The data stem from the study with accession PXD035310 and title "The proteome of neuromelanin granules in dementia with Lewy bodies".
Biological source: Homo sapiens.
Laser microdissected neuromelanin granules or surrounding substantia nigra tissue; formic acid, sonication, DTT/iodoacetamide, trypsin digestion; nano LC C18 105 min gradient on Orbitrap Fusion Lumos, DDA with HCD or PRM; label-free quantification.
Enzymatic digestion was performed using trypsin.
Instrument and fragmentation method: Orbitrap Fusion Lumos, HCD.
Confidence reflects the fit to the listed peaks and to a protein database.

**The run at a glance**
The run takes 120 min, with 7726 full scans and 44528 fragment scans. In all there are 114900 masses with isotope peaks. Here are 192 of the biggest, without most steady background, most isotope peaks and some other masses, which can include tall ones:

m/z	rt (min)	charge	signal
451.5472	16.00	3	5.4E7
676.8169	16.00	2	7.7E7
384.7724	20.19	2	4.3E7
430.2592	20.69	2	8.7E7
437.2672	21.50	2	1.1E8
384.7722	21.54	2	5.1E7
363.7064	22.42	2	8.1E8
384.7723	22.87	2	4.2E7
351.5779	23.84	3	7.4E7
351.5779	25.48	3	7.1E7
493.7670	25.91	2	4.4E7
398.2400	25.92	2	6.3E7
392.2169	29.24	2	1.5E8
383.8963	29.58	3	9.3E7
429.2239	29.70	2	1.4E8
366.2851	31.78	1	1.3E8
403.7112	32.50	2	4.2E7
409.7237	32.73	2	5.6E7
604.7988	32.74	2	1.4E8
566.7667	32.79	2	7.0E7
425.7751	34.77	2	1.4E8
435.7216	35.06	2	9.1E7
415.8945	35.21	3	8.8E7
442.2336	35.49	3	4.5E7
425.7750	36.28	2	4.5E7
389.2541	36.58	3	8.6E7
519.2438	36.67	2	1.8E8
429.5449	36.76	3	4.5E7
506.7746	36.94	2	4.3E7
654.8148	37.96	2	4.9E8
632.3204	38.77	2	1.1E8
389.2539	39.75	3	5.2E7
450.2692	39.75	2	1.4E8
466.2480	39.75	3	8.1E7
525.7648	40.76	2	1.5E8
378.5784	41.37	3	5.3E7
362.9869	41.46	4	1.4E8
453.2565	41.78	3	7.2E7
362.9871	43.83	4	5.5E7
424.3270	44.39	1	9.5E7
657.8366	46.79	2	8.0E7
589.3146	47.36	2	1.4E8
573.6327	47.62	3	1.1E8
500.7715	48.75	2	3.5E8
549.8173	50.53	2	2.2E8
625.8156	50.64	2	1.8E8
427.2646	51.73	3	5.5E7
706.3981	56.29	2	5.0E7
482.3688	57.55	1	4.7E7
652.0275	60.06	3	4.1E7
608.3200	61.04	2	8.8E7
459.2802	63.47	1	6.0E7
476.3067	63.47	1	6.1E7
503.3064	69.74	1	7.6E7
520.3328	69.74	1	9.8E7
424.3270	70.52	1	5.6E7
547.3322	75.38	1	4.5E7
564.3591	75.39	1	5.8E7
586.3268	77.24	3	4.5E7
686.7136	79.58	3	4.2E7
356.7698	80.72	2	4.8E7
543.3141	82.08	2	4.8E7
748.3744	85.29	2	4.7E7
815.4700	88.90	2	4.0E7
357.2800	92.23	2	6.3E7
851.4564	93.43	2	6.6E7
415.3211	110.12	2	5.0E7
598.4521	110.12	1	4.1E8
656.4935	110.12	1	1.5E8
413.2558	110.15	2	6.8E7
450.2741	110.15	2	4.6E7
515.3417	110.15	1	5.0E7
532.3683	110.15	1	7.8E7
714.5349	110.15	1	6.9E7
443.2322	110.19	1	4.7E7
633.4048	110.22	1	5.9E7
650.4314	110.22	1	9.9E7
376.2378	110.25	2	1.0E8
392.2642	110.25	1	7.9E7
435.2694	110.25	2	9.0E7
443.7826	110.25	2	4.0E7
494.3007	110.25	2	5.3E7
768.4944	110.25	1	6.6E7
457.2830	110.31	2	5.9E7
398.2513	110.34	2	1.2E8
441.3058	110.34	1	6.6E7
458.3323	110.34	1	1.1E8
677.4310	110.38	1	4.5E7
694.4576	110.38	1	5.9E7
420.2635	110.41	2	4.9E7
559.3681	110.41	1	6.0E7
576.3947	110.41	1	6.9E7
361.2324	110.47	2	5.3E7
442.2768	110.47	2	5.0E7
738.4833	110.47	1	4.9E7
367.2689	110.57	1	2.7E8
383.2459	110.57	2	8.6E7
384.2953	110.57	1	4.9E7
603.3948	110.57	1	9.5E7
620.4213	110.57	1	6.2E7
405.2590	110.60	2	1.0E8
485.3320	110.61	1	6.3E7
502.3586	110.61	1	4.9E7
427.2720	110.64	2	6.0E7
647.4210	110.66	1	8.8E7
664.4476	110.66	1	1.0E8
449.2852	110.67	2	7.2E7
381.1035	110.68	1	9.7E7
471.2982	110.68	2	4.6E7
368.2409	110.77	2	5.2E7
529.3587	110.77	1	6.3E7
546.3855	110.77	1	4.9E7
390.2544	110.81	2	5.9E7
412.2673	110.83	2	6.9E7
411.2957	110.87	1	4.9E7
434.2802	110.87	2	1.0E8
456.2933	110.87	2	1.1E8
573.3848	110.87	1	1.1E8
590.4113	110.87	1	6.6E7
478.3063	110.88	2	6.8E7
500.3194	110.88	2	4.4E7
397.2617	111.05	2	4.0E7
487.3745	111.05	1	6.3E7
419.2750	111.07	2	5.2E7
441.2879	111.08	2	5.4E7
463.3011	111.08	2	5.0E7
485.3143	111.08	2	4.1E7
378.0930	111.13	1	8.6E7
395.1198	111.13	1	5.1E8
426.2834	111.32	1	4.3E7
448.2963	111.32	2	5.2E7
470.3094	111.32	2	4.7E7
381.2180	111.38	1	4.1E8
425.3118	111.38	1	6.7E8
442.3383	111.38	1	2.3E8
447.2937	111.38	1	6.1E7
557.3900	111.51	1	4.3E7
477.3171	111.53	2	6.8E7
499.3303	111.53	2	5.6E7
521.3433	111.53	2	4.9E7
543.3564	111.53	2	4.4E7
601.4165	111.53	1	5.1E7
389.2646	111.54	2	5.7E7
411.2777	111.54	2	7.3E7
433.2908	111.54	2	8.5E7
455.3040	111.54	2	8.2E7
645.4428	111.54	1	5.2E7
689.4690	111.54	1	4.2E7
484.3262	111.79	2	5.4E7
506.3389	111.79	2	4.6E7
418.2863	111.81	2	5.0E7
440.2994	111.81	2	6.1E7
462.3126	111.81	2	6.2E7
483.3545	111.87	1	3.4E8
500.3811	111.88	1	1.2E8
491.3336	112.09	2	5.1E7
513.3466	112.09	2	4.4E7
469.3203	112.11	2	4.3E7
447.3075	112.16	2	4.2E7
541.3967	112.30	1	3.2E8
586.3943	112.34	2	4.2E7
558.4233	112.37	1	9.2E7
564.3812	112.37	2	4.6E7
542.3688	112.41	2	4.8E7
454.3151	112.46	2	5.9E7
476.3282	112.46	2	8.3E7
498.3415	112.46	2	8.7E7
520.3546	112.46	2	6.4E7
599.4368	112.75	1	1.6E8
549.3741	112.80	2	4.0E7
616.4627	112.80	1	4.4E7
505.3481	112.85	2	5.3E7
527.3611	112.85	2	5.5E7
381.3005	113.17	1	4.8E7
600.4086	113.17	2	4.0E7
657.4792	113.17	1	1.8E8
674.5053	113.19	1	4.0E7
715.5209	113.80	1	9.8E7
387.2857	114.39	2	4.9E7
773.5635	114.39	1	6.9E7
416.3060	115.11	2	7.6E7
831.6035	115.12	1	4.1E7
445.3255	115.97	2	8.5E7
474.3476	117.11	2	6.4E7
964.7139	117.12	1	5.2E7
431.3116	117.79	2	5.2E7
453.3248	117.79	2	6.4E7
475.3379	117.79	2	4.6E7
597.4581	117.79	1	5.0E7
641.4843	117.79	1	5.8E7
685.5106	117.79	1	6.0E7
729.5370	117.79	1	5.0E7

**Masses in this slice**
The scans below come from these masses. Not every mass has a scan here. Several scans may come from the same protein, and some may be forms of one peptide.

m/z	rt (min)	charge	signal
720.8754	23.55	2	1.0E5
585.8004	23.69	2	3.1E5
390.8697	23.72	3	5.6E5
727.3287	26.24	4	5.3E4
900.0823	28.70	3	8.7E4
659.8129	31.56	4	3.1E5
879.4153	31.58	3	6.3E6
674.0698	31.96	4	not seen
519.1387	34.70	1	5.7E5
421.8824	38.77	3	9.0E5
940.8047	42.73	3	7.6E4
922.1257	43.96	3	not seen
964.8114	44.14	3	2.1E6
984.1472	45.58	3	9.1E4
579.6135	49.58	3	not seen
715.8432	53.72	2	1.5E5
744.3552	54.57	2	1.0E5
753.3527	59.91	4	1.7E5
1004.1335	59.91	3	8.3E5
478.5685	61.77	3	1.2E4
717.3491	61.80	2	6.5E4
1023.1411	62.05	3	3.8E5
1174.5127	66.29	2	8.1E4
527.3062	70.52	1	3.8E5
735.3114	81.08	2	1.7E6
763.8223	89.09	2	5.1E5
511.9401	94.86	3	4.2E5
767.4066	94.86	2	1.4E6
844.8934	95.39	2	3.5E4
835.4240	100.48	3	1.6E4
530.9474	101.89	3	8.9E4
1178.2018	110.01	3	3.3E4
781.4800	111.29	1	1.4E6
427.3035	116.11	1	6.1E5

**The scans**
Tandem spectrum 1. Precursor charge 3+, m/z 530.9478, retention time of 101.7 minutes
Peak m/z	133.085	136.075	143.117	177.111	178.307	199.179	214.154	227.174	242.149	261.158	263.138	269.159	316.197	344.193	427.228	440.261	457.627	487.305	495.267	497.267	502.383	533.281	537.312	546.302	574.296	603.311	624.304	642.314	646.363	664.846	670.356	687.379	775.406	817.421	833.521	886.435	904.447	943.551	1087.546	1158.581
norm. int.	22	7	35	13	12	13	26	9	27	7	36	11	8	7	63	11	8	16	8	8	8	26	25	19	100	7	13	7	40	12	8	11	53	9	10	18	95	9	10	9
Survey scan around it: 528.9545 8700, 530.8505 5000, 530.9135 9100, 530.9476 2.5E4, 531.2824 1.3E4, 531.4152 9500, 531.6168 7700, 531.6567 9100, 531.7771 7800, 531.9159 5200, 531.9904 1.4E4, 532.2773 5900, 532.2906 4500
Proposed peptide: (cam)-LAGQFLEELRNPF
Confidence: 75%
Source protein: Myelin-oligodendrocyte glycoprotein (MOG, Q16653), if the peptide is right
Fragment assignments: a1 = 143.117, a2 = 214.154, b2 = 242.149, int. FL = 261.158, y2 = 263.138, b4 = 427.228, y4 = 533.281, a5 = 546.302, b5 = 574.296, y5 = 646.363, b11++ = 664.846, b6-NH3 = 670.356, b6 = 687.379, y6 = 775.406, y7-H2O = 886.435, y7 = 904.447

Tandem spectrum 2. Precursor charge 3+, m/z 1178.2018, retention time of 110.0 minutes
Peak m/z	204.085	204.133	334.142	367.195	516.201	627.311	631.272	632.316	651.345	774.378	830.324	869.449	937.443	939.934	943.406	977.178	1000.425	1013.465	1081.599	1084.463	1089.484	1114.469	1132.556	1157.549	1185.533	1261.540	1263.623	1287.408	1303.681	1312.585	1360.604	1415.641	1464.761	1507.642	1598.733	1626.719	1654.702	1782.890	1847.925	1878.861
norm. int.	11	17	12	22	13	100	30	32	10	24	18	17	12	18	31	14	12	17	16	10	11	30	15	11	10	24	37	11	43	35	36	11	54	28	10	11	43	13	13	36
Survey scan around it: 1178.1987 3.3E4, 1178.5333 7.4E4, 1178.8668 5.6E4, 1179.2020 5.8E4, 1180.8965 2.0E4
Proposed peptide: RDEDAENLGNFVM(ox)FPANGNIDLM(ox)YFPYYGK
Confidence: 99%
Source protein: Sodium/potassium-transporting ATPase subunit beta-2 (ATP1B2, P14415)
Fragment assignments: y2 = 204.133, y3 = 367.195, b4 = 516.201, y5 = 627.311, b11++ = 631.272, y6 = 774.378, b7 = 830.324, y7 = 937.443, y16++ = 939.934, b8 = 943.406, b9 = 1000.425, y17++ = 1013.465, b10 = 1114.469, b11 = 1261.540, y10 = 1312.585, b12 = 1360.604, b13 = 1507.642, a14 = 1626.719, b14 = 1654.702, y16 = 1878.861

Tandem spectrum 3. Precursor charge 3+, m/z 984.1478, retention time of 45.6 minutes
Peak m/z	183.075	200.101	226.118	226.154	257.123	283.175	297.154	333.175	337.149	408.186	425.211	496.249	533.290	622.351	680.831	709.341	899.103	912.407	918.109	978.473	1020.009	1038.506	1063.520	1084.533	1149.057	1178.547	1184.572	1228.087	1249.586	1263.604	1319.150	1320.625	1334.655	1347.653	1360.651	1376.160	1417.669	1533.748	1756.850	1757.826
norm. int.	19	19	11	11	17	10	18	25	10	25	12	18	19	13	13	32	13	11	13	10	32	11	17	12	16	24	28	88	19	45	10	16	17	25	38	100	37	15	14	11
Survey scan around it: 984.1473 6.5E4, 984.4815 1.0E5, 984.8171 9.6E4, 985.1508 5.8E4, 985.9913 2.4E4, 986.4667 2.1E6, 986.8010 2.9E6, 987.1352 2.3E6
Proposed peptide: AQGPAASAEEPKPVEAPAANSDQTVTVK(cm)E
Confidence: 35%
Source protein: Brain acid soluble protein 1 (BASP1, P80723), if the peptide is right
Fragment assignments: b2-NH3 = 183.075, b2 = 200.101, int. GPA = 226.118, int. PK = 226.154, b3 = 257.123, int. GPAA = 297.154, b4-NH3 = 337.149, b5-NH3 = 408.186, b5 = 425.211, b6 = 496.249, int. PKPVEA = 622.351, y13++ = 709.341, b10 = 912.407, parent-NH3+++ = 978.473, y19++ = 1020.009, y20++ = 1084.533, y21++ = 1149.057, y10 = 1178.547, y22++ = 1184.572, y23++ = 1228.087, y11 = 1249.586, y24++ = 1263.604, y12 = 1320.625, y26++ = 1347.653, y27++ = 1376.160, y13 = 1417.669, b16 = 1533.748

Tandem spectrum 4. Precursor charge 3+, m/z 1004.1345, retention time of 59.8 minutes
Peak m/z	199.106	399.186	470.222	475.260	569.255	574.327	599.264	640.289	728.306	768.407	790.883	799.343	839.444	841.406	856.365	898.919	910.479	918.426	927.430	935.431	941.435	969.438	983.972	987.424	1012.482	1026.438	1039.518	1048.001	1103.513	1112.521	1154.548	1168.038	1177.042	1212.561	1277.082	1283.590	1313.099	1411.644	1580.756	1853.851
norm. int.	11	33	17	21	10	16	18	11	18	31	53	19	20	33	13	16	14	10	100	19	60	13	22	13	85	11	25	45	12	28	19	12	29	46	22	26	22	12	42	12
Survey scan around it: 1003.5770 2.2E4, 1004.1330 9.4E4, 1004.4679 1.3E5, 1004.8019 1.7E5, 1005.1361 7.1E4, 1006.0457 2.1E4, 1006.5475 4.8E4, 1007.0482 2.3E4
Proposed peptide: STPTAEAEEAGIGDTPSLEDEAAGHVTQAR
Confidence: 99%
Source protein: a variant or close relative of Microtubule-associated protein tau (MAPT, P10636)
Fragment assignments: int. TP = 199.106, int. PTAE = 399.186, int. PTAEA = 470.222, y4 = 475.260, b6-H2O = 569.255, y5 = 574.327, int. PTAEAE = 599.264, b7-H2O = 640.289, y7 = 768.407, y15++ = 790.883, y8 = 839.444, y16++ = 841.406, y17++ = 898.919, y9 = 910.479, y18-H2O++ = 918.426, y18++ = 927.430, y28+++ = 941.435, y19++ = 983.972, b10 = 987.424, y20++ = 1012.482, b11-H2O = 1026.438, y10 = 1039.518, y21++ = 1048.001, y22-H2O++ = 1103.513, y22++ = 1112.521, y11 = 1154.548, y23-H2O++ = 1168.038, y23++ = 1177.042, y24++ = 1212.561, y25++ = 1277.082, y12 = 1283.590, y28++ = 1411.644, y15 = 1580.756, y18 = 1853.851

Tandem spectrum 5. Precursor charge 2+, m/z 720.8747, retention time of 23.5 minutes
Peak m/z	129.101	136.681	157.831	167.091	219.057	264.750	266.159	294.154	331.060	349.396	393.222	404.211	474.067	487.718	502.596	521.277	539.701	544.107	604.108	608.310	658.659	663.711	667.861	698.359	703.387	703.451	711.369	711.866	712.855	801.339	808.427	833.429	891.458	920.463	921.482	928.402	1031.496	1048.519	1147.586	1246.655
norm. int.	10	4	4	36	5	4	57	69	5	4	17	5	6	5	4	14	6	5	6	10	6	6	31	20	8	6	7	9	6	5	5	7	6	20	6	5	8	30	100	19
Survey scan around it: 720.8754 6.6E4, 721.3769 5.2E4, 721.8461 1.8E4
Proposed peptide: (cam)-HVVQSISTQQEK
Confidence: 55%
Runners-up: H(cam)VVQSISTQQEK 35%
Source protein: ATP synthase peripheral stalk subunit b, mitochondrial (ATP5PB, P24539)
Fragment assignments, taking the likeliest candidate: y1-H2O = 129.101, a1 = 167.091, a2 = 266.159, b2 = 294.154, b3 = 393.222, y3 = 404.211, b4 = 521.277, b5 = 608.310, b6-H2O = 703.387, parent-H2O++ = 711.866, b7 = 808.427, y7 = 833.429, b8-H2O = 891.458, y8 = 920.463, y9-NH3 = 1031.496, y9 = 1048.519, y10 = 1147.586, y11 = 1246.655

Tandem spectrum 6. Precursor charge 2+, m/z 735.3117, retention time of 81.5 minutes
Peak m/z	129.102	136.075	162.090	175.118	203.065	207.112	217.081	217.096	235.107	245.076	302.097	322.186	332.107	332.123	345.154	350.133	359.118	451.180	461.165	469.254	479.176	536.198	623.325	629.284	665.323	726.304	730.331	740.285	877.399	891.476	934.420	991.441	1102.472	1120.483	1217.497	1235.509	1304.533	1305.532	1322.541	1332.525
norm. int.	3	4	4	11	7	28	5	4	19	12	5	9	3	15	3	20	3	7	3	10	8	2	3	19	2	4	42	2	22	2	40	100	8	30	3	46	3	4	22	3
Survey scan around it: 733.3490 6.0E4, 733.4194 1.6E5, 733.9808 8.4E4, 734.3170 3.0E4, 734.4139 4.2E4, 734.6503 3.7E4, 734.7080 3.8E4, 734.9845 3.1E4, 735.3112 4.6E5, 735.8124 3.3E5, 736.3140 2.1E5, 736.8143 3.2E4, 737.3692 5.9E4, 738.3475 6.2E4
Proposed peptide: FSDEGGFTC(cam)FFR
Confidence: 99%
Source protein: Myelin-oligodendrocyte glycoprotein (MOG, Q16653)
Fragment assignments: y1 = 175.118, int. SD = 203.065, a2 = 207.112, int. DE-CO = 217.081, b2-H2O = 217.096, b2 = 235.107, int. DE = 245.076, int. DEG = 302.097, y2 = 322.186, int. SDE = 332.107, b3-H2O = 332.123, b3 = 350.133, int. DEGG = 359.118, a4 = 451.180, b4-H2O = 461.165, y3 = 469.254, b4 = 479.176, b5 = 536.198, y4 = 629.284, parent-H2O++ = 726.304, y5 = 730.331, b7 = 740.285, y6 = 877.399, y7 = 934.420, y8 = 991.441, y9-H2O = 1102.472, y9 = 1120.483, y10-H2O = 1217.497, y10 = 1235.509, y11-H2O = 1304.533, y11-H2O isotope = 1305.532, y11 = 1322.541

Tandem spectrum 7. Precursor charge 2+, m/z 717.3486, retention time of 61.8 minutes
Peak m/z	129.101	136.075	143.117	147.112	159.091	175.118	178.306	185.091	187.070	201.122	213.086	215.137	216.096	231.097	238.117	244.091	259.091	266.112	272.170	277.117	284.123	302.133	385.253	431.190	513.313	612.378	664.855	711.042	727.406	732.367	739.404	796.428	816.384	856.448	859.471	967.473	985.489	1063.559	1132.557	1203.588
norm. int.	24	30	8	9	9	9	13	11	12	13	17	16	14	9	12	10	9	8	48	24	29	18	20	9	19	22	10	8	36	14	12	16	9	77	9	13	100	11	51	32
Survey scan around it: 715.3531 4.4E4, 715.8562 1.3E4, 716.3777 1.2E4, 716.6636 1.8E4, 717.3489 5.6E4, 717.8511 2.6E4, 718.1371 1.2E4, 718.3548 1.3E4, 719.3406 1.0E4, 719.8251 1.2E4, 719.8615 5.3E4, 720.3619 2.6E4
Proposed peptide: ETAFEEDVQLPR
Confidence: 99%
Source protein: G-protein coupled receptor family C group 5 member B (GPRC5B, Q9NZH0)
Fragment assignments: y1 = 175.118, b2-H2O = 213.086, b2 = 231.097, int. EE = 259.091, y2 = 272.170, int. FE = 277.117, b3-H2O = 284.123, b3 = 302.133, y3 = 385.253, b4-H2O = 431.190, y4 = 513.313, y5 = 612.378, y6 = 727.406, y7 = 856.448, y8-H2O = 967.473, y8 = 985.489, y9 = 1132.557, y10 = 1203.588

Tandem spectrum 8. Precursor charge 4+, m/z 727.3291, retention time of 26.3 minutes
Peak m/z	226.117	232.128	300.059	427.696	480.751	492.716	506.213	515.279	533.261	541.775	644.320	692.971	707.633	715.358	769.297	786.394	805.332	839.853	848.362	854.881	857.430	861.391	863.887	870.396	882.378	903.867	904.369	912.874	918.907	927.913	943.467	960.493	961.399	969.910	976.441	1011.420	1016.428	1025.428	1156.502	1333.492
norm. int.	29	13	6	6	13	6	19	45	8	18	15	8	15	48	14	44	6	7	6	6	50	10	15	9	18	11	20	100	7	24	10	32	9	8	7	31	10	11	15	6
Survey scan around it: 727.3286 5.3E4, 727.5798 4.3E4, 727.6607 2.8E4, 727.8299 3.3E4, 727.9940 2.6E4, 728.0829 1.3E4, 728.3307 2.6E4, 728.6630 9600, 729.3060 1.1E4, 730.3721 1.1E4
Proposed peptide: KAEGAATEEEGT(ph)PKESEPQAAAEPAEAK
Confidence: 40%
Runners-up: KAEGAAT(ph)EEEGTPKESEPQAAAEPAEAK 40%
Source protein: Brain acid soluble protein 1 (BASP1, P80723), if the peptide is right
Fragment assignments, taking the likeliest candidate: int. PQ = 226.117, y5 = 515.279, y11-NH3++ = 533.261, y11++ = 541.775, y6 = 644.320, b20+++ = 707.633, y7 = 715.358, y8 = 786.394, y9 = 857.430, b17-H3PO4++ = 863.887, b17-H2O++ = 903.867, b17-NH3++ = 904.369, b17++ = 912.874, b18++ = 961.399, b19-H3PO4++ = 976.441, b19-H2O++ = 1016.428, b19++ = 1025.428, b12-H3PO4 = 1156.502

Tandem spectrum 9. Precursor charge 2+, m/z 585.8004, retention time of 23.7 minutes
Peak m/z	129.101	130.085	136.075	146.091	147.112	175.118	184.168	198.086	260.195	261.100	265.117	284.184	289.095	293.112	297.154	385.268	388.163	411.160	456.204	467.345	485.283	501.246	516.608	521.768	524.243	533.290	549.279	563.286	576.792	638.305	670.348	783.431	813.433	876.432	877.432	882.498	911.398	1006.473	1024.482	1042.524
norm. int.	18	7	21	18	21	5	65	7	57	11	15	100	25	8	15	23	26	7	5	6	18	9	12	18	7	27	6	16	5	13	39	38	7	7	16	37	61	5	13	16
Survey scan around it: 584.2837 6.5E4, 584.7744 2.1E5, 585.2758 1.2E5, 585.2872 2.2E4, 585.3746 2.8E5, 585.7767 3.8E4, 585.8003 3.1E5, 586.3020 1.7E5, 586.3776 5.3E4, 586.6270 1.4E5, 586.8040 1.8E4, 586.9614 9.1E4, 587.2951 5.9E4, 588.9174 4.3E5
Proposed peptide: NLMAAHSADLK
Confidence: 90%
Source protein: Myelin transcription factor 1 (MYT1, Q01538)
Fragment assignments: y1-H2O = 129.101, y1-NH3 = 130.085, y1 = 147.112, y2 = 260.195, int. HSAD = 411.160, b9++ = 456.204, b5 = 501.246, y5 = 533.290, parent-H2O++ = 576.792, b6 = 638.305, y6 = 670.348, b9 = 911.398, b10-H2O = 1006.473, b10 = 1024.482

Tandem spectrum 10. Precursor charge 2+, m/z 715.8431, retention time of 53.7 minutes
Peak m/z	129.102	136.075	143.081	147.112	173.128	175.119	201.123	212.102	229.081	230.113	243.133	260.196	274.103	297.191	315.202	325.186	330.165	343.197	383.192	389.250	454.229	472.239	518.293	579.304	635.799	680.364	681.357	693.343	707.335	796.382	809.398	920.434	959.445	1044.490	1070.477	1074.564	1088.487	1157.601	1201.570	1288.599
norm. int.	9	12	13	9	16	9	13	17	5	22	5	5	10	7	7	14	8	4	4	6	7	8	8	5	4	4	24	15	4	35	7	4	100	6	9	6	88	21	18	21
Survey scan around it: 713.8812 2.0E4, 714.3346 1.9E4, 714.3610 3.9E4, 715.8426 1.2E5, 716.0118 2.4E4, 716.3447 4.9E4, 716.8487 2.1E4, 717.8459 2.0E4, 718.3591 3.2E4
Proposed peptide: AASLEYDYETIR
Confidence: 99%
Source protein: Membrane-bound acylglycerophosphatidylinositol O-acyltransferase MBOAT7 (MBOAT7, Q96N66)
Fragment assignments: imm Y = 136.075, b2 = 143.081, int. SL-CO = 173.128, y1 = 175.119, int. SL = 201.123, b3-H2O = 212.102, b3 = 230.113, int. LE = 243.133, a4 = 315.202, b4-H2O = 325.186, int. SLE = 330.165, b4 = 343.197, y3 = 389.250, b5-H2O = 454.229, b5 = 472.239, y4 = 518.293, y10-H2O++ = 635.799, y5 = 681.357, parent-NH3++ = 707.335, y6 = 796.382, y7 = 959.445, y8-H2O = 1070.477, y8 = 1088.487, y9 = 1201.570, y10 = 1288.599

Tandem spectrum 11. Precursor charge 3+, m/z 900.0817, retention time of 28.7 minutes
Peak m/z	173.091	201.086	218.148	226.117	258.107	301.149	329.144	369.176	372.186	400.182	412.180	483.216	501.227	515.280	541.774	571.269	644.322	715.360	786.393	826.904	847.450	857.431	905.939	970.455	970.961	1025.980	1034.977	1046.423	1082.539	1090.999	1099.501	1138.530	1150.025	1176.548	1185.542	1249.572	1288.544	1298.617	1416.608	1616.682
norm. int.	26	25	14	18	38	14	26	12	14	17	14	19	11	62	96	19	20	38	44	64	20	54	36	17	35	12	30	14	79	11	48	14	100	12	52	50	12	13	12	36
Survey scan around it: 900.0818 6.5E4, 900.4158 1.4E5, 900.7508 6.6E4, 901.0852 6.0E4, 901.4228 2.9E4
Proposed peptide: AEGAATEEEGTPKESEPQAAAEPAEAK
Confidence: 99%
Source protein: Brain acid soluble protein 1 (BASP1, P80723)
Fragment assignments: a2 = 173.091, b2 = 201.086, y2 = 218.148, int. PQ = 226.117, b3 = 258.107, a4 = 301.149, b4 = 329.144, int. AAEP = 369.176, a5 = 372.186, b5 = 400.182, b6-H2O = 483.216, b6 = 501.227, y5 = 515.280, y11++ = 541.774, int. PKESE = 571.269, y6 = 644.322, y7 = 715.360, y8 = 786.393, y16++ = 826.904, y9 = 857.431, y18++ = 905.939, y19++ = 970.455, y19++ isotope = 970.961, y20-H2O++ = 1025.980, y20++ = 1034.977, b11 = 1046.423, y11 = 1082.539, y21++ = 1099.501, y22++ = 1150.025, y23-H2O++ = 1176.548, y23++ = 1185.542, y25++ = 1249.572, y13 = 1298.617, b16 = 1616.682

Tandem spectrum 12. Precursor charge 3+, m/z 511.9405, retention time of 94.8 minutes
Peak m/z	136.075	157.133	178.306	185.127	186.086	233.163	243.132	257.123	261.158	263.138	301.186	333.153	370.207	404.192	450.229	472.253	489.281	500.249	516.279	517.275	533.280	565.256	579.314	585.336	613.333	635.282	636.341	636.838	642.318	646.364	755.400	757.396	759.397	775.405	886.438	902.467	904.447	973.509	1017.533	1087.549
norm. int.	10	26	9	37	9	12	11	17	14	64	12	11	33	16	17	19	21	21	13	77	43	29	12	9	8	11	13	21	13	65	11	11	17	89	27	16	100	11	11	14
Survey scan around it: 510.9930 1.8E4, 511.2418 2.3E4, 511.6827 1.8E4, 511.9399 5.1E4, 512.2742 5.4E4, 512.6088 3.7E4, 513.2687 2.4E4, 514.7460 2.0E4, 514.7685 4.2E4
Proposed peptide: LAGQFLEELRNPF
Confidence: 99%
Source protein: Myelin-oligodendrocyte glycoprotein (MOG, Q16653)
Fragment assignments: a2 = 157.133, b2 = 185.127, int. GQ = 186.086, int. FL-CO = 233.163, int. LE = 243.132, int. AGQ = 257.123, int. FL = 261.158, y2 = 263.138, int. GQF = 333.153, b4 = 370.207, int. AGQF = 404.192, a5 = 489.281, b5-NH3 = 500.249, b5 = 517.275, y4 = 533.280, b10++ = 579.314, b6-NH3 = 613.333, b11++ = 636.341, y5 = 646.364, y6-H2O = 757.396, b7 = 759.397, y6 = 775.405, y7-H2O = 886.438, y7 = 904.447, y8 = 1017.533

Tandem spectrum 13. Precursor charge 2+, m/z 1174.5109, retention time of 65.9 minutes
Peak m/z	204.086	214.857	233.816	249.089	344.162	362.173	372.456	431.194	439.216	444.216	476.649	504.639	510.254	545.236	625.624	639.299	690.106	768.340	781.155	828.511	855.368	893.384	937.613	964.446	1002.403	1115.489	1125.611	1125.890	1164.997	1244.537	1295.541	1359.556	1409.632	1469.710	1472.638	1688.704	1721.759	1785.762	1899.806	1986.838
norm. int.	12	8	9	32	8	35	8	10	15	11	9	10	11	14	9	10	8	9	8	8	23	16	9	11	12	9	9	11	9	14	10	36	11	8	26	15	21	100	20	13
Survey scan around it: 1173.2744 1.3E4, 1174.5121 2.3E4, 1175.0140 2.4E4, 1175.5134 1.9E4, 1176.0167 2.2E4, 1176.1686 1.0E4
Proposed peptide: M(ox)TLSNPSELDELM(ox)SEEAYEK
Confidence: 99%
Source protein: Glycine cleavage system H protein, mitochondrial (GCSH, P23434)
Fragment assignments: b2 = 249.089, b3-H2O = 344.162, b3 = 362.173, b4-H2O = 431.194, y3 = 439.216, y4 = 510.254, b5-H2O = 545.236, y5 = 639.299, y6 = 768.340, y7 = 855.368, y15++ = 893.384, y8 = 1002.403, y9 = 1115.489, y10 = 1244.537, y11 = 1359.556, y12 = 1472.638, y14 = 1688.704, y15-CH4SO = 1721.759, y15 = 1785.762, y16 = 1899.806, y17 = 1986.838

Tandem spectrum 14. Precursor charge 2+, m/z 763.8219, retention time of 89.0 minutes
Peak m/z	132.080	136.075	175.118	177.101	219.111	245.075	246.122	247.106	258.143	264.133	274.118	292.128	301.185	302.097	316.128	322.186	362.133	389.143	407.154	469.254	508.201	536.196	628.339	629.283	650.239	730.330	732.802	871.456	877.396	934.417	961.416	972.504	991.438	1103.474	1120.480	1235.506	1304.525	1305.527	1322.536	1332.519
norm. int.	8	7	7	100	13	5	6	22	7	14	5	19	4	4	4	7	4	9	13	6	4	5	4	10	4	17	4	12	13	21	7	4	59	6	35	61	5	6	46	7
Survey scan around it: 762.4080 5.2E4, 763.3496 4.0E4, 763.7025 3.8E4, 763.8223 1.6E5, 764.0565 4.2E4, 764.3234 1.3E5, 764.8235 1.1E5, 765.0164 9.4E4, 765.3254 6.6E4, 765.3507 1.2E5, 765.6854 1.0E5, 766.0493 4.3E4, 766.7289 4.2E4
Compared with scan 6, this peptide measures about 57.02 Da heavier. Recurring here: that scan's y4, y5, y6, y7, y8, y9, y10 and y11. Shifted by that mass: scan 6's b2 to 292.128, b3 to 407.154, b4 to 536.196.
Proposed peptide: (cam)-FSDEGGFTC(cam)FFR
Confidence: 85%
Source protein: Myelin-oligodendrocyte glycoprotein (MOG, Q16653)
Fragment assignments: y1 = 175.118, a1 = 177.101, int. DE = 245.075, a2 = 264.133, b2-H2O = 274.118, b2 = 292.128, int. DEG = 302.097, y2 = 322.186, b3-H2O = 389.143, b3 = 407.154, y3 = 469.254, a4 = 508.201, b4 = 536.196, y4 = 629.283, b6 = 650.239, y5 = 730.330, y6 = 877.396, y7 = 934.417, y8 = 991.438, y9 = 1120.480, y10 = 1235.506, y11-H2O = 1304.525, y11-H2O isotope = 1305.527, y11 = 1322.536

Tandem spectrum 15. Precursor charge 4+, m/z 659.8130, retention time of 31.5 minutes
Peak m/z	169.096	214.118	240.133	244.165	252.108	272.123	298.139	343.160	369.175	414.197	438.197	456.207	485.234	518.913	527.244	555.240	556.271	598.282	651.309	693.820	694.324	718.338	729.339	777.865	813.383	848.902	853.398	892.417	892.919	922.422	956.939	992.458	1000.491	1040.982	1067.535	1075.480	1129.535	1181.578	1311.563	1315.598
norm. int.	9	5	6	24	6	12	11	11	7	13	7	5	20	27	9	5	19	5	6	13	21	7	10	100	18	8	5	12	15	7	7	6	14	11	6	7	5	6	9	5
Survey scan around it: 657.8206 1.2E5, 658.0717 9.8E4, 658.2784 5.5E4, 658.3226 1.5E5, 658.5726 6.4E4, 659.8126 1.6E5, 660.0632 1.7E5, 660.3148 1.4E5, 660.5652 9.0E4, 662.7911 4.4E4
Proposed peptide: AAEAAAAPAESAAPAAGEEPSKEEGEPK
Confidence: 99%
Source protein: Brain acid soluble protein 1 (BASP1, P80723)
Fragment assignments: int. AP = 169.096, int. AAA = 214.118, int. AAP = 240.133, y2 = 244.165, b3 = 272.123, int. PAE = 298.139, b4 = 343.160, int. APAE = 369.175, b5 = 414.197, int. PAESA = 456.207, b6 = 485.234, y15+++ = 518.913, int. PAESAA = 527.244, int. PAAGEE = 555.240, b7 = 556.271, y13++ = 693.820, y21+++ = 694.324, y14++ = 729.339, y15++ = 777.865, y16++ = 813.383, y17++ = 848.902, b10 = 853.398, y18++ = 892.417, y18++ isotope = 892.919, b11-H2O = 922.422, y19++ = 956.939, y20++ = 992.458, y9 = 1000.491, y21++ = 1040.982, y10 = 1129.535, y12 = 1315.598

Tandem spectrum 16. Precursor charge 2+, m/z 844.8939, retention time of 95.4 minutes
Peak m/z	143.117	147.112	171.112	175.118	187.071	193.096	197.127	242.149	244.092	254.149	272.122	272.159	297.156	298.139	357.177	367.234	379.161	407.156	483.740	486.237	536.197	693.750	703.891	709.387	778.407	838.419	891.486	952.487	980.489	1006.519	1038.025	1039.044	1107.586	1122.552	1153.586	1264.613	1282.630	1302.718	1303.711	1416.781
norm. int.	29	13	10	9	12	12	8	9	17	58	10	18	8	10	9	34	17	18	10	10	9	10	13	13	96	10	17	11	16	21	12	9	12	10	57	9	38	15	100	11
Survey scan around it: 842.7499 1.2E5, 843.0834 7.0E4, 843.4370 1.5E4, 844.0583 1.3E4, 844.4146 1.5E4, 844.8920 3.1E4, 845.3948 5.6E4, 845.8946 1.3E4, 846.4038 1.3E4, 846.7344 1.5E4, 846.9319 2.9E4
Proposed peptide: DAGYEFDICLTSVQK
Confidence: 99%
Source protein: Probable phosphoglycerate mutase 4 (PGAM4, Q8N0Y7)
Fragment assignments: y1 = 147.112, b2 = 187.071, b3 = 244.092, a4 = 379.161, b4 = 407.156, b5 = 536.197, y7 = 778.407, y8 = 891.486, y9 = 1006.519, y10 = 1153.586, y11-H2O = 1264.613, y11 = 1282.630

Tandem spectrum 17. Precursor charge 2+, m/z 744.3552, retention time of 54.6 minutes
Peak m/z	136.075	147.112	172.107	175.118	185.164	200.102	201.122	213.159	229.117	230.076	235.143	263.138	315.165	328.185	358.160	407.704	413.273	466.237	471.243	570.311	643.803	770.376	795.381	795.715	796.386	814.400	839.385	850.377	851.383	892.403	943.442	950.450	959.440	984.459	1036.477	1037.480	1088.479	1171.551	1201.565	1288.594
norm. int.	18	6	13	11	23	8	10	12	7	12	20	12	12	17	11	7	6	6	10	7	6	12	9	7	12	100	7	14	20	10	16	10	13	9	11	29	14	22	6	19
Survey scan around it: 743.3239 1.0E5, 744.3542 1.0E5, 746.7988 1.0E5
Relative to scan 10, this peptide measures about 57.02 Da heavier. The peaks in common include scan 10's y1, y6, y7, y8, y9 and y10. Shifted by that mass: that scan's b2 to 200.102.
Proposed peptide: (cam)-AASLEYDYETIR
Confidence: 65%
Source protein: Membrane-bound acylglycerophosphatidylinositol O-acyltransferase MBOAT7 (MBOAT7, Q96N66), if the peptide is right
Fragment assignments: imm Y = 136.075, a2 = 172.107, y1 = 175.118, b2 = 200.102, y6 = 796.386, y7 = 959.440, y8 = 1088.479, y9 = 1201.565, y10 = 1288.594

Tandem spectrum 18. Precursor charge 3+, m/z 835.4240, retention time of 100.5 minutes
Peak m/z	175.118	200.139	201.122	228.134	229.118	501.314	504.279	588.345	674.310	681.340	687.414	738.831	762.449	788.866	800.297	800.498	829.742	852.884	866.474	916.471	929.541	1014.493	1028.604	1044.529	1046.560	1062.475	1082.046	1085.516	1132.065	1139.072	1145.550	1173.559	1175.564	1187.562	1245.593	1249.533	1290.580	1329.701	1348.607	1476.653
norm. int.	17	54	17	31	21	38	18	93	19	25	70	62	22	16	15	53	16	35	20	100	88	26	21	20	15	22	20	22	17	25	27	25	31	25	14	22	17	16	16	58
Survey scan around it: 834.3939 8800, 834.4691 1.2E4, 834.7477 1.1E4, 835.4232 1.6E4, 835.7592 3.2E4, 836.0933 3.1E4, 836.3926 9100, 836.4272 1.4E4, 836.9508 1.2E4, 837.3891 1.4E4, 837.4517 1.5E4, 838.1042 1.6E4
Proposed peptide: (cam)-AVC(cam)GFHLGYLDGEVELVSGVVAR
Confidence: 35%
Source protein: Synaptic vesicle membrane protein VAT-1 homolog (VAT1, Q99536), if the peptide is right
Fragment assignments: y1 = 175.118, a2 = 200.139, int. LD-CO = 201.122, b2 = 228.134, int. LD = 229.118, y5 = 501.314, y6 = 588.345, b12++ = 674.310, y7 = 687.414, b13++ = 738.831, y8 = 800.498, parent-NH3+++ = 829.742, b15++ = 852.884, y9 = 929.541, y10 = 1028.604, b9 = 1062.475, y21++ = 1139.072, b10 = 1175.564, b11 = 1290.580, y13 = 1329.701, b13 = 1476.653

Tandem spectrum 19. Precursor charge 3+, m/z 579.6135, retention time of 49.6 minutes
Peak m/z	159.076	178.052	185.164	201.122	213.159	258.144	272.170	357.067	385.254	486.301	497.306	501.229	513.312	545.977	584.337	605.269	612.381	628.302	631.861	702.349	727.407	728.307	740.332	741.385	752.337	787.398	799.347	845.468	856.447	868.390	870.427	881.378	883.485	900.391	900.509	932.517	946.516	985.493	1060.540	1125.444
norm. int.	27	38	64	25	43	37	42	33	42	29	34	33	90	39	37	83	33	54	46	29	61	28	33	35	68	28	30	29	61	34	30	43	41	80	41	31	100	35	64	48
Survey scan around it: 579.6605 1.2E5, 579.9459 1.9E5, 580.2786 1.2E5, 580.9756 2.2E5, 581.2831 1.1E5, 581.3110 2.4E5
Against scan 7, this peptide measures about 303.14 Da heavier. Recurring here: scan 7's y2, y3, y4, y5, y6, y7 and y8. Moved by the same mass: that scan's b3 to 605.269 (b5 here).
Proposed peptide: M(ox)RETAFEEDVQLPR
Confidence: 99%
Source protein: G-protein coupled receptor family C group 5 member B (GPRC5B, Q9NZH0)
Fragment assignments: y2 = 272.170, y3 = 385.254, y4 = 513.312, b5 = 605.269, y5 = 612.381, y6 = 727.407, b6 = 752.337, y7 = 856.447, b7 = 881.378, y8 = 985.493, b9 = 1125.444
Likely also present: GREDVALEQDTYWR [z=3] - b6 = 628.302, y5 = 740.332, b7 = 741.385, y6 = 868.390, b8 = 870.427

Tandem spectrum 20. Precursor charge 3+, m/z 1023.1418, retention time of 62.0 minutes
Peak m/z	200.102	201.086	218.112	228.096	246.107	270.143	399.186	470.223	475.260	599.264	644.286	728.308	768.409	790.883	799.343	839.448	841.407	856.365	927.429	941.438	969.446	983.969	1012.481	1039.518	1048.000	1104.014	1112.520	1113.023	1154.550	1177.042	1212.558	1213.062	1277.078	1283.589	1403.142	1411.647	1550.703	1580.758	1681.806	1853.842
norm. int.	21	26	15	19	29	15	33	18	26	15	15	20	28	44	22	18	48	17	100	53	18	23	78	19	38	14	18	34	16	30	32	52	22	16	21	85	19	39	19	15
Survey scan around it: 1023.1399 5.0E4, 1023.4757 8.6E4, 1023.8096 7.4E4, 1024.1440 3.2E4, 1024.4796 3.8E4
Compared with scan 4, this peptide measures about 57.02 Da heavier. The peaks in common include scan 4's y19++, y20++, y21++, y22++, y23++, y24++, y25++ and y28+++.
Proposed peptide: (cam)-STPTAEAEEAGIGDTPSLEDEAAGHVTQAR
Confidence: 65%
Source protein: a variant or close relative of Microtubule-associated protein tau (MAPT, P10636), if the peptide is right
Fragment assignments: int. QA = 200.102, int. AE = 201.086, a2 = 218.112, b2-H2O = 228.096, b2 = 246.107, int. PTA = 270.143, int. PTAE = 399.186, int. PTAEA = 470.223, y4 = 475.260, int. PTAEAE = 599.264, b6 = 644.286, y7 = 768.409, y15++ = 790.883, y8 = 839.448, y16++ = 841.407, y18++ = 927.429, y28+++ = 941.438, y19++ = 983.969, y20++ = 1012.481, y10 = 1039.518, y21++ = 1048.000, y22-NH3++ = 1104.014, y22++ = 1112.520, y22++ isotope = 1113.023, y11 = 1154.550, y23++ = 1177.042, y24++ = 1212.558, y24++ isotope = 1213.062, y25++ = 1277.078, y12 = 1283.589, y28-NH3++ = 1403.142, y15 = 1580.758, y16 = 1681.806, y18 = 1853.842

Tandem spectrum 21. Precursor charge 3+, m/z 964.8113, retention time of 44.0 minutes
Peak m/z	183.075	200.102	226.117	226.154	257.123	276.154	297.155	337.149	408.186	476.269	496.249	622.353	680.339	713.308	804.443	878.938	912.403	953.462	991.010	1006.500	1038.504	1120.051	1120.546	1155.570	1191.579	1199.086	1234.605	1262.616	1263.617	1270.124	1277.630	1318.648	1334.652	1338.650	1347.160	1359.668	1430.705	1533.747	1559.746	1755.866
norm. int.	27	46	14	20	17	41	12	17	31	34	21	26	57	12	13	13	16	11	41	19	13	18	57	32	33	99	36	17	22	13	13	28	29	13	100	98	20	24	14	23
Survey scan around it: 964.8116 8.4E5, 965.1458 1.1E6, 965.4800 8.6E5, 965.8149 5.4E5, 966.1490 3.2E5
Proposed peptide: AQGPAASAEEPKPVEAPAANSDQTVTVKE
Confidence: 99%
Source protein: Brain acid soluble protein 1 (BASP1, P80723)
Fragment assignments: b2-NH3 = 183.075, b2 = 200.102, int. GPA = 226.117, int. PK = 226.154, b3 = 257.123, y2 = 276.154, int. GPAA = 297.155, b4-NH3 = 337.149, b5-NH3 = 408.186, y4 = 476.269, b6 = 496.249, int. PKPVEA = 622.353, y13++ = 680.339, y7 = 804.443, b10 = 912.403, y19++ = 991.010, y9 = 1006.500, y21++ = 1120.051, y10 = 1120.546, y22++ = 1155.570, y11 = 1191.579, y23++ = 1199.086, b13 = 1234.605, y12 = 1262.616, y12 isotope = 1263.617, y25++ = 1270.124, y26++ = 1318.648, y27-NH3++ = 1338.650, y27++ = 1347.160, y13 = 1359.668, y14 = 1430.705, b16 = 1533.747, y15 = 1559.746, y17 = 1755.866

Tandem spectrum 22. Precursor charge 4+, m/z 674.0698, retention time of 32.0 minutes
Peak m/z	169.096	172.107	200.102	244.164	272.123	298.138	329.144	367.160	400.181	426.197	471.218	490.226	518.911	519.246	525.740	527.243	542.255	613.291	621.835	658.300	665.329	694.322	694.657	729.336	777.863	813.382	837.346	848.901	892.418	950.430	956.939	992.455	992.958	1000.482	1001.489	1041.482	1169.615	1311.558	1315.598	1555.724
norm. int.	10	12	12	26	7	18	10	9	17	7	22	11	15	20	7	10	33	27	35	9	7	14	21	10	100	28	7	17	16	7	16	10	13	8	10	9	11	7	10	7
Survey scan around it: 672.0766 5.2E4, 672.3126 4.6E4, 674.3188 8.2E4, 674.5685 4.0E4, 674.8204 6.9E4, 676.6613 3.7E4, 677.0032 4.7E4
Against scan 15, this peptide measures about 57.03 Da heavier. The peaks in common include that scan's y15++, y15+++, y16++, y17++, y18++, y19++, y20++ and y21+++. Moved by the same mass: scan 15's b3 to 329.144, b4 to 400.181, b5 to 471.218, b6 to 542.255, b7 to 613.291.
Proposed peptide: (cam)-AAEAAAAPAESAAPAAGEEPSKEEGEPK
Confidence: 75%
Source protein: Brain acid soluble protein 1 (BASP1, P80723), if the peptide is right
Fragment assignments: int. AP = 169.096, a2 = 172.107, b2 = 200.102, y2 = 244.164, int. AEA = 272.123, int. PAE = 298.138, b3 = 329.144, b4 = 400.181, int. PAAGE = 426.197, b5 = 471.218, y15+++ = 518.911, y15+++ isotope = 519.246, int. PAESAA = 527.243, b6 = 542.255, b7 = 613.291, y12++ = 658.300, y21+++ = 694.322, y21+++ isotope = 694.657, y14++ = 729.336, y15++ = 777.863, y16++ = 813.382, y17++ = 848.901, y18++ = 892.418, y19++ = 956.939, y20++ = 992.455, y20++ isotope = 992.958, y9 = 1000.482, y9 isotope = 1001.489, y12 = 1315.598

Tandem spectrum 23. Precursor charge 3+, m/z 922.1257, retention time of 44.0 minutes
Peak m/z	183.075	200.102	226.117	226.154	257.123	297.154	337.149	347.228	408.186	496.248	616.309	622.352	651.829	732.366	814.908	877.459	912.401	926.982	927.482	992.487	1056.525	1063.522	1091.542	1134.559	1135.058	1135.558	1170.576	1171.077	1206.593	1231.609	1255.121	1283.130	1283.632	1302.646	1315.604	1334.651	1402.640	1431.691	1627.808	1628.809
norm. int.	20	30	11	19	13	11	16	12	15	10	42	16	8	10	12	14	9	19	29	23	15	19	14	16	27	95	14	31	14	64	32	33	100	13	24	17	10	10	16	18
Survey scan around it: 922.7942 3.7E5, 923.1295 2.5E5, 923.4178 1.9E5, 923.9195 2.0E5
Compared with scan 21, this peptide measures about 128.06 Da lighter. Recurring here: scan 21's b2, b3, b6 and b10. Shifted by that mass, divided by the ion's charge: that scan's y10 to 992.487 (y9 here), y11 to 1063.522 (y10 here), y12 to 1134.559 (y11 here), y13 to 1231.609 (y12 here), y13++ to 616.309 (y12++ here).
Proposed peptide: AQGPAASAEEPKPVEAPAAN(deam)SDQTVTVK
Confidence: 98%
Source protein: Brain acid soluble protein 1 (BASP1, P80723)
Fragment assignments: b2-NH3 = 183.075, b2 = 200.102, int. GPA = 226.117, int. PK = 226.154, b3 = 257.123, int. GPAA = 297.154, b4-NH3 = 337.149, y3 = 347.228, b5-NH3 = 408.186, b6 = 496.248, y12++ = 616.309, int. PKPVEA = 622.352, y13++ = 651.829, y8 = 877.459, b10 = 912.401, y18++ = 926.982, y18++ isotope = 927.482, y9 = 992.487, y10 = 1063.522, y21++ = 1091.542, y11 = 1134.559, y22++ = 1135.058, y23++ = 1170.576, y23++ isotope = 1171.077, y12 = 1231.609, y26++ = 1283.130, y13 = 1302.646, y14 = 1431.691, y16 = 1627.808, y16 isotope = 1628.809

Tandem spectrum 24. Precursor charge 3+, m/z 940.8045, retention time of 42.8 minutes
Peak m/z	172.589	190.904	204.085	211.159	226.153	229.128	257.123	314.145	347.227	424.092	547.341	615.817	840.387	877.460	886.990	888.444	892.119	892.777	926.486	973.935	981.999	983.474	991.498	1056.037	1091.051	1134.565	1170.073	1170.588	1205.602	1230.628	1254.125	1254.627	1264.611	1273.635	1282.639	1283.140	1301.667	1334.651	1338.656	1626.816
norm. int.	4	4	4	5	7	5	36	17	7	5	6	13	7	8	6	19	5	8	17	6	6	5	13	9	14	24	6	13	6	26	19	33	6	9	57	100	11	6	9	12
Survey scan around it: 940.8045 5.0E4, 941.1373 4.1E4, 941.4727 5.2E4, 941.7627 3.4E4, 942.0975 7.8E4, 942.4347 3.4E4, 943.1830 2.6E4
Proposed peptide: (cam)-AQGPAASAEEPKPVEAPAANSDQTVTVK
Confidence: 70%
Source protein: Brain acid soluble protein 1 (BASP1, P80723), if the peptide is right
Fragment assignments: int. PK = 226.153, a2 = 229.128, b2 = 257.123, b3 = 314.145, y3 = 347.227, y5 = 547.341, y12++ = 615.817, b9 = 840.387, y8 = 877.460, y18++ = 926.486, y19-H2O++ = 981.999, y9 = 991.498, y21++ = 1091.051, y22++ = 1134.565, y23++ = 1170.073, y24++ = 1205.602, y12 = 1230.628, y25++ = 1254.125, y25++ isotope = 1254.627, y26++ = 1282.639, y26++ isotope = 1283.140, y13 = 1301.667, y16 = 1626.816

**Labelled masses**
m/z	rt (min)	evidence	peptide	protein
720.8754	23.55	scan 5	(cam)-HVVQSISTQQEK (site uncertain)	ATP5PB
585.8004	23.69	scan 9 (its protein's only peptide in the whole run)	NLMAAHSADLK	MYT1 (rests on one peptide)
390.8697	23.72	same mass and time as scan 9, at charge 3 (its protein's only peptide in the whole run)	NLMAAHSADLK	MYT1 (rests on one peptide)
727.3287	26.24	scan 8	KAEGAATEEEGT(ph)PKESEPQAAAEPAEAK (only a guess)	BASP1, if the peptide is right
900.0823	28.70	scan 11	AEGAATEEEGTPKESEPQAAAEPAEAK	BASP1
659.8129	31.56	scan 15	AAEAAAAPAESAAPAAGEEPSKEEGEPK	BASP1
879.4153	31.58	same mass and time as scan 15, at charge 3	AAEAAAAPAESAAPAAGEEPSKEEGEPK	BASP1
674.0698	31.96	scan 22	(cam)-AAEAAAAPAESAAPAAGEEPSKEEGEPK (uncertain)	BASP1, if the peptide is right
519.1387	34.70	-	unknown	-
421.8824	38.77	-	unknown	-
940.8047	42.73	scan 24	(cam)-AQGPAASAEEPKPVEAPAANSDQTVTVK (uncertain)	BASP1, if the peptide is right
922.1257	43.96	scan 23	AQGPAASAEEPKPVEAPAAN(deam)SDQTVTVK	BASP1
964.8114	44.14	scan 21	AQGPAASAEEPKPVEAPAANSDQTVTVKE	BASP1
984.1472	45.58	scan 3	AQGPAASAEEPKPVEAPAANSDQTVTVK(cm)E (only a guess)	BASP1, if the peptide is right
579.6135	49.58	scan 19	M(ox)RETAFEEDVQLPR	GPRC5B
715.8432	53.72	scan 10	AASLEYDYETIR	MBOAT7
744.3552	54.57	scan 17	(cam)-AASLEYDYETIR (uncertain)	MBOAT7, if the peptide is right
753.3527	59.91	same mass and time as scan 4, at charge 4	STPTAEAEEAGIGDTPSLEDEAAGHVTQAR	a variant or close relative of MAPT
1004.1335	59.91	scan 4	STPTAEAEEAGIGDTPSLEDEAAGHVTQAR	a variant or close relative of MAPT
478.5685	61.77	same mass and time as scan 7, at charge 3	ETAFEEDVQLPR	GPRC5B
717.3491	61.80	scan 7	ETAFEEDVQLPR	GPRC5B
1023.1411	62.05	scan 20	(cam)-STPTAEAEEAGIGDTPSLEDEAAGHVTQAR (uncertain)	a variant or close relative of MAPT, if the peptide is right
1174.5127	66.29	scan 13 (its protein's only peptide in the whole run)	M(ox)TLSNPSELDELM(ox)SEEAYEK	GCSH (rests on one peptide)
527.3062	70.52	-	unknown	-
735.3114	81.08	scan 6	FSDEGGFTC(cam)FFR	MOG
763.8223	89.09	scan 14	(cam)-FSDEGGFTC(cam)FFR	MOG
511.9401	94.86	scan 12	LAGQFLEELRNPF	MOG
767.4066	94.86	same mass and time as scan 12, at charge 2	LAGQFLEELRNPF	MOG
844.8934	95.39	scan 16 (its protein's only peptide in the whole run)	DAGYEFDICLTSVQK	PGAM4 (rests on one peptide)
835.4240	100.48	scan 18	(cam)-AVC(cam)GFHLGYLDGEVELVSGVVAR (only a guess)	VAT1, if the peptide is right
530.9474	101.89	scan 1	(cam)-LAGQFLEELRNPF (uncertain)	MOG, if the peptide is right
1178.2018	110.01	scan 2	RDEDAENLGNFVM(ox)FPANGNIDLM(ox)YFPYYGK	ATP1B2
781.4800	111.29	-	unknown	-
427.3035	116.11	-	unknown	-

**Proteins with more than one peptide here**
- Scans 6, 12 and 14: 2 peptides of Myelin-oligodendrocyte glycoprotein (MOG, Q16653). These scans cover residues 119-130 and 235-247 of its 247 residues. Scan 1 may belong here too.
- Scans 7 and 19: 2 peptides of G-protein coupled receptor family C group 5 member B (GPRC5B, Q9NZH0). These scans cover residues 315-328 of its 403 residues.
- Scans 11, 15, 21 and 23: 4 peptides of Brain acid soluble protein 1 (BASP1, P80723). These scans cover residues 26-52, 122-149 and 199-227 of its 227 residues. Scans 3, 8, 22 and 24 may belong here too.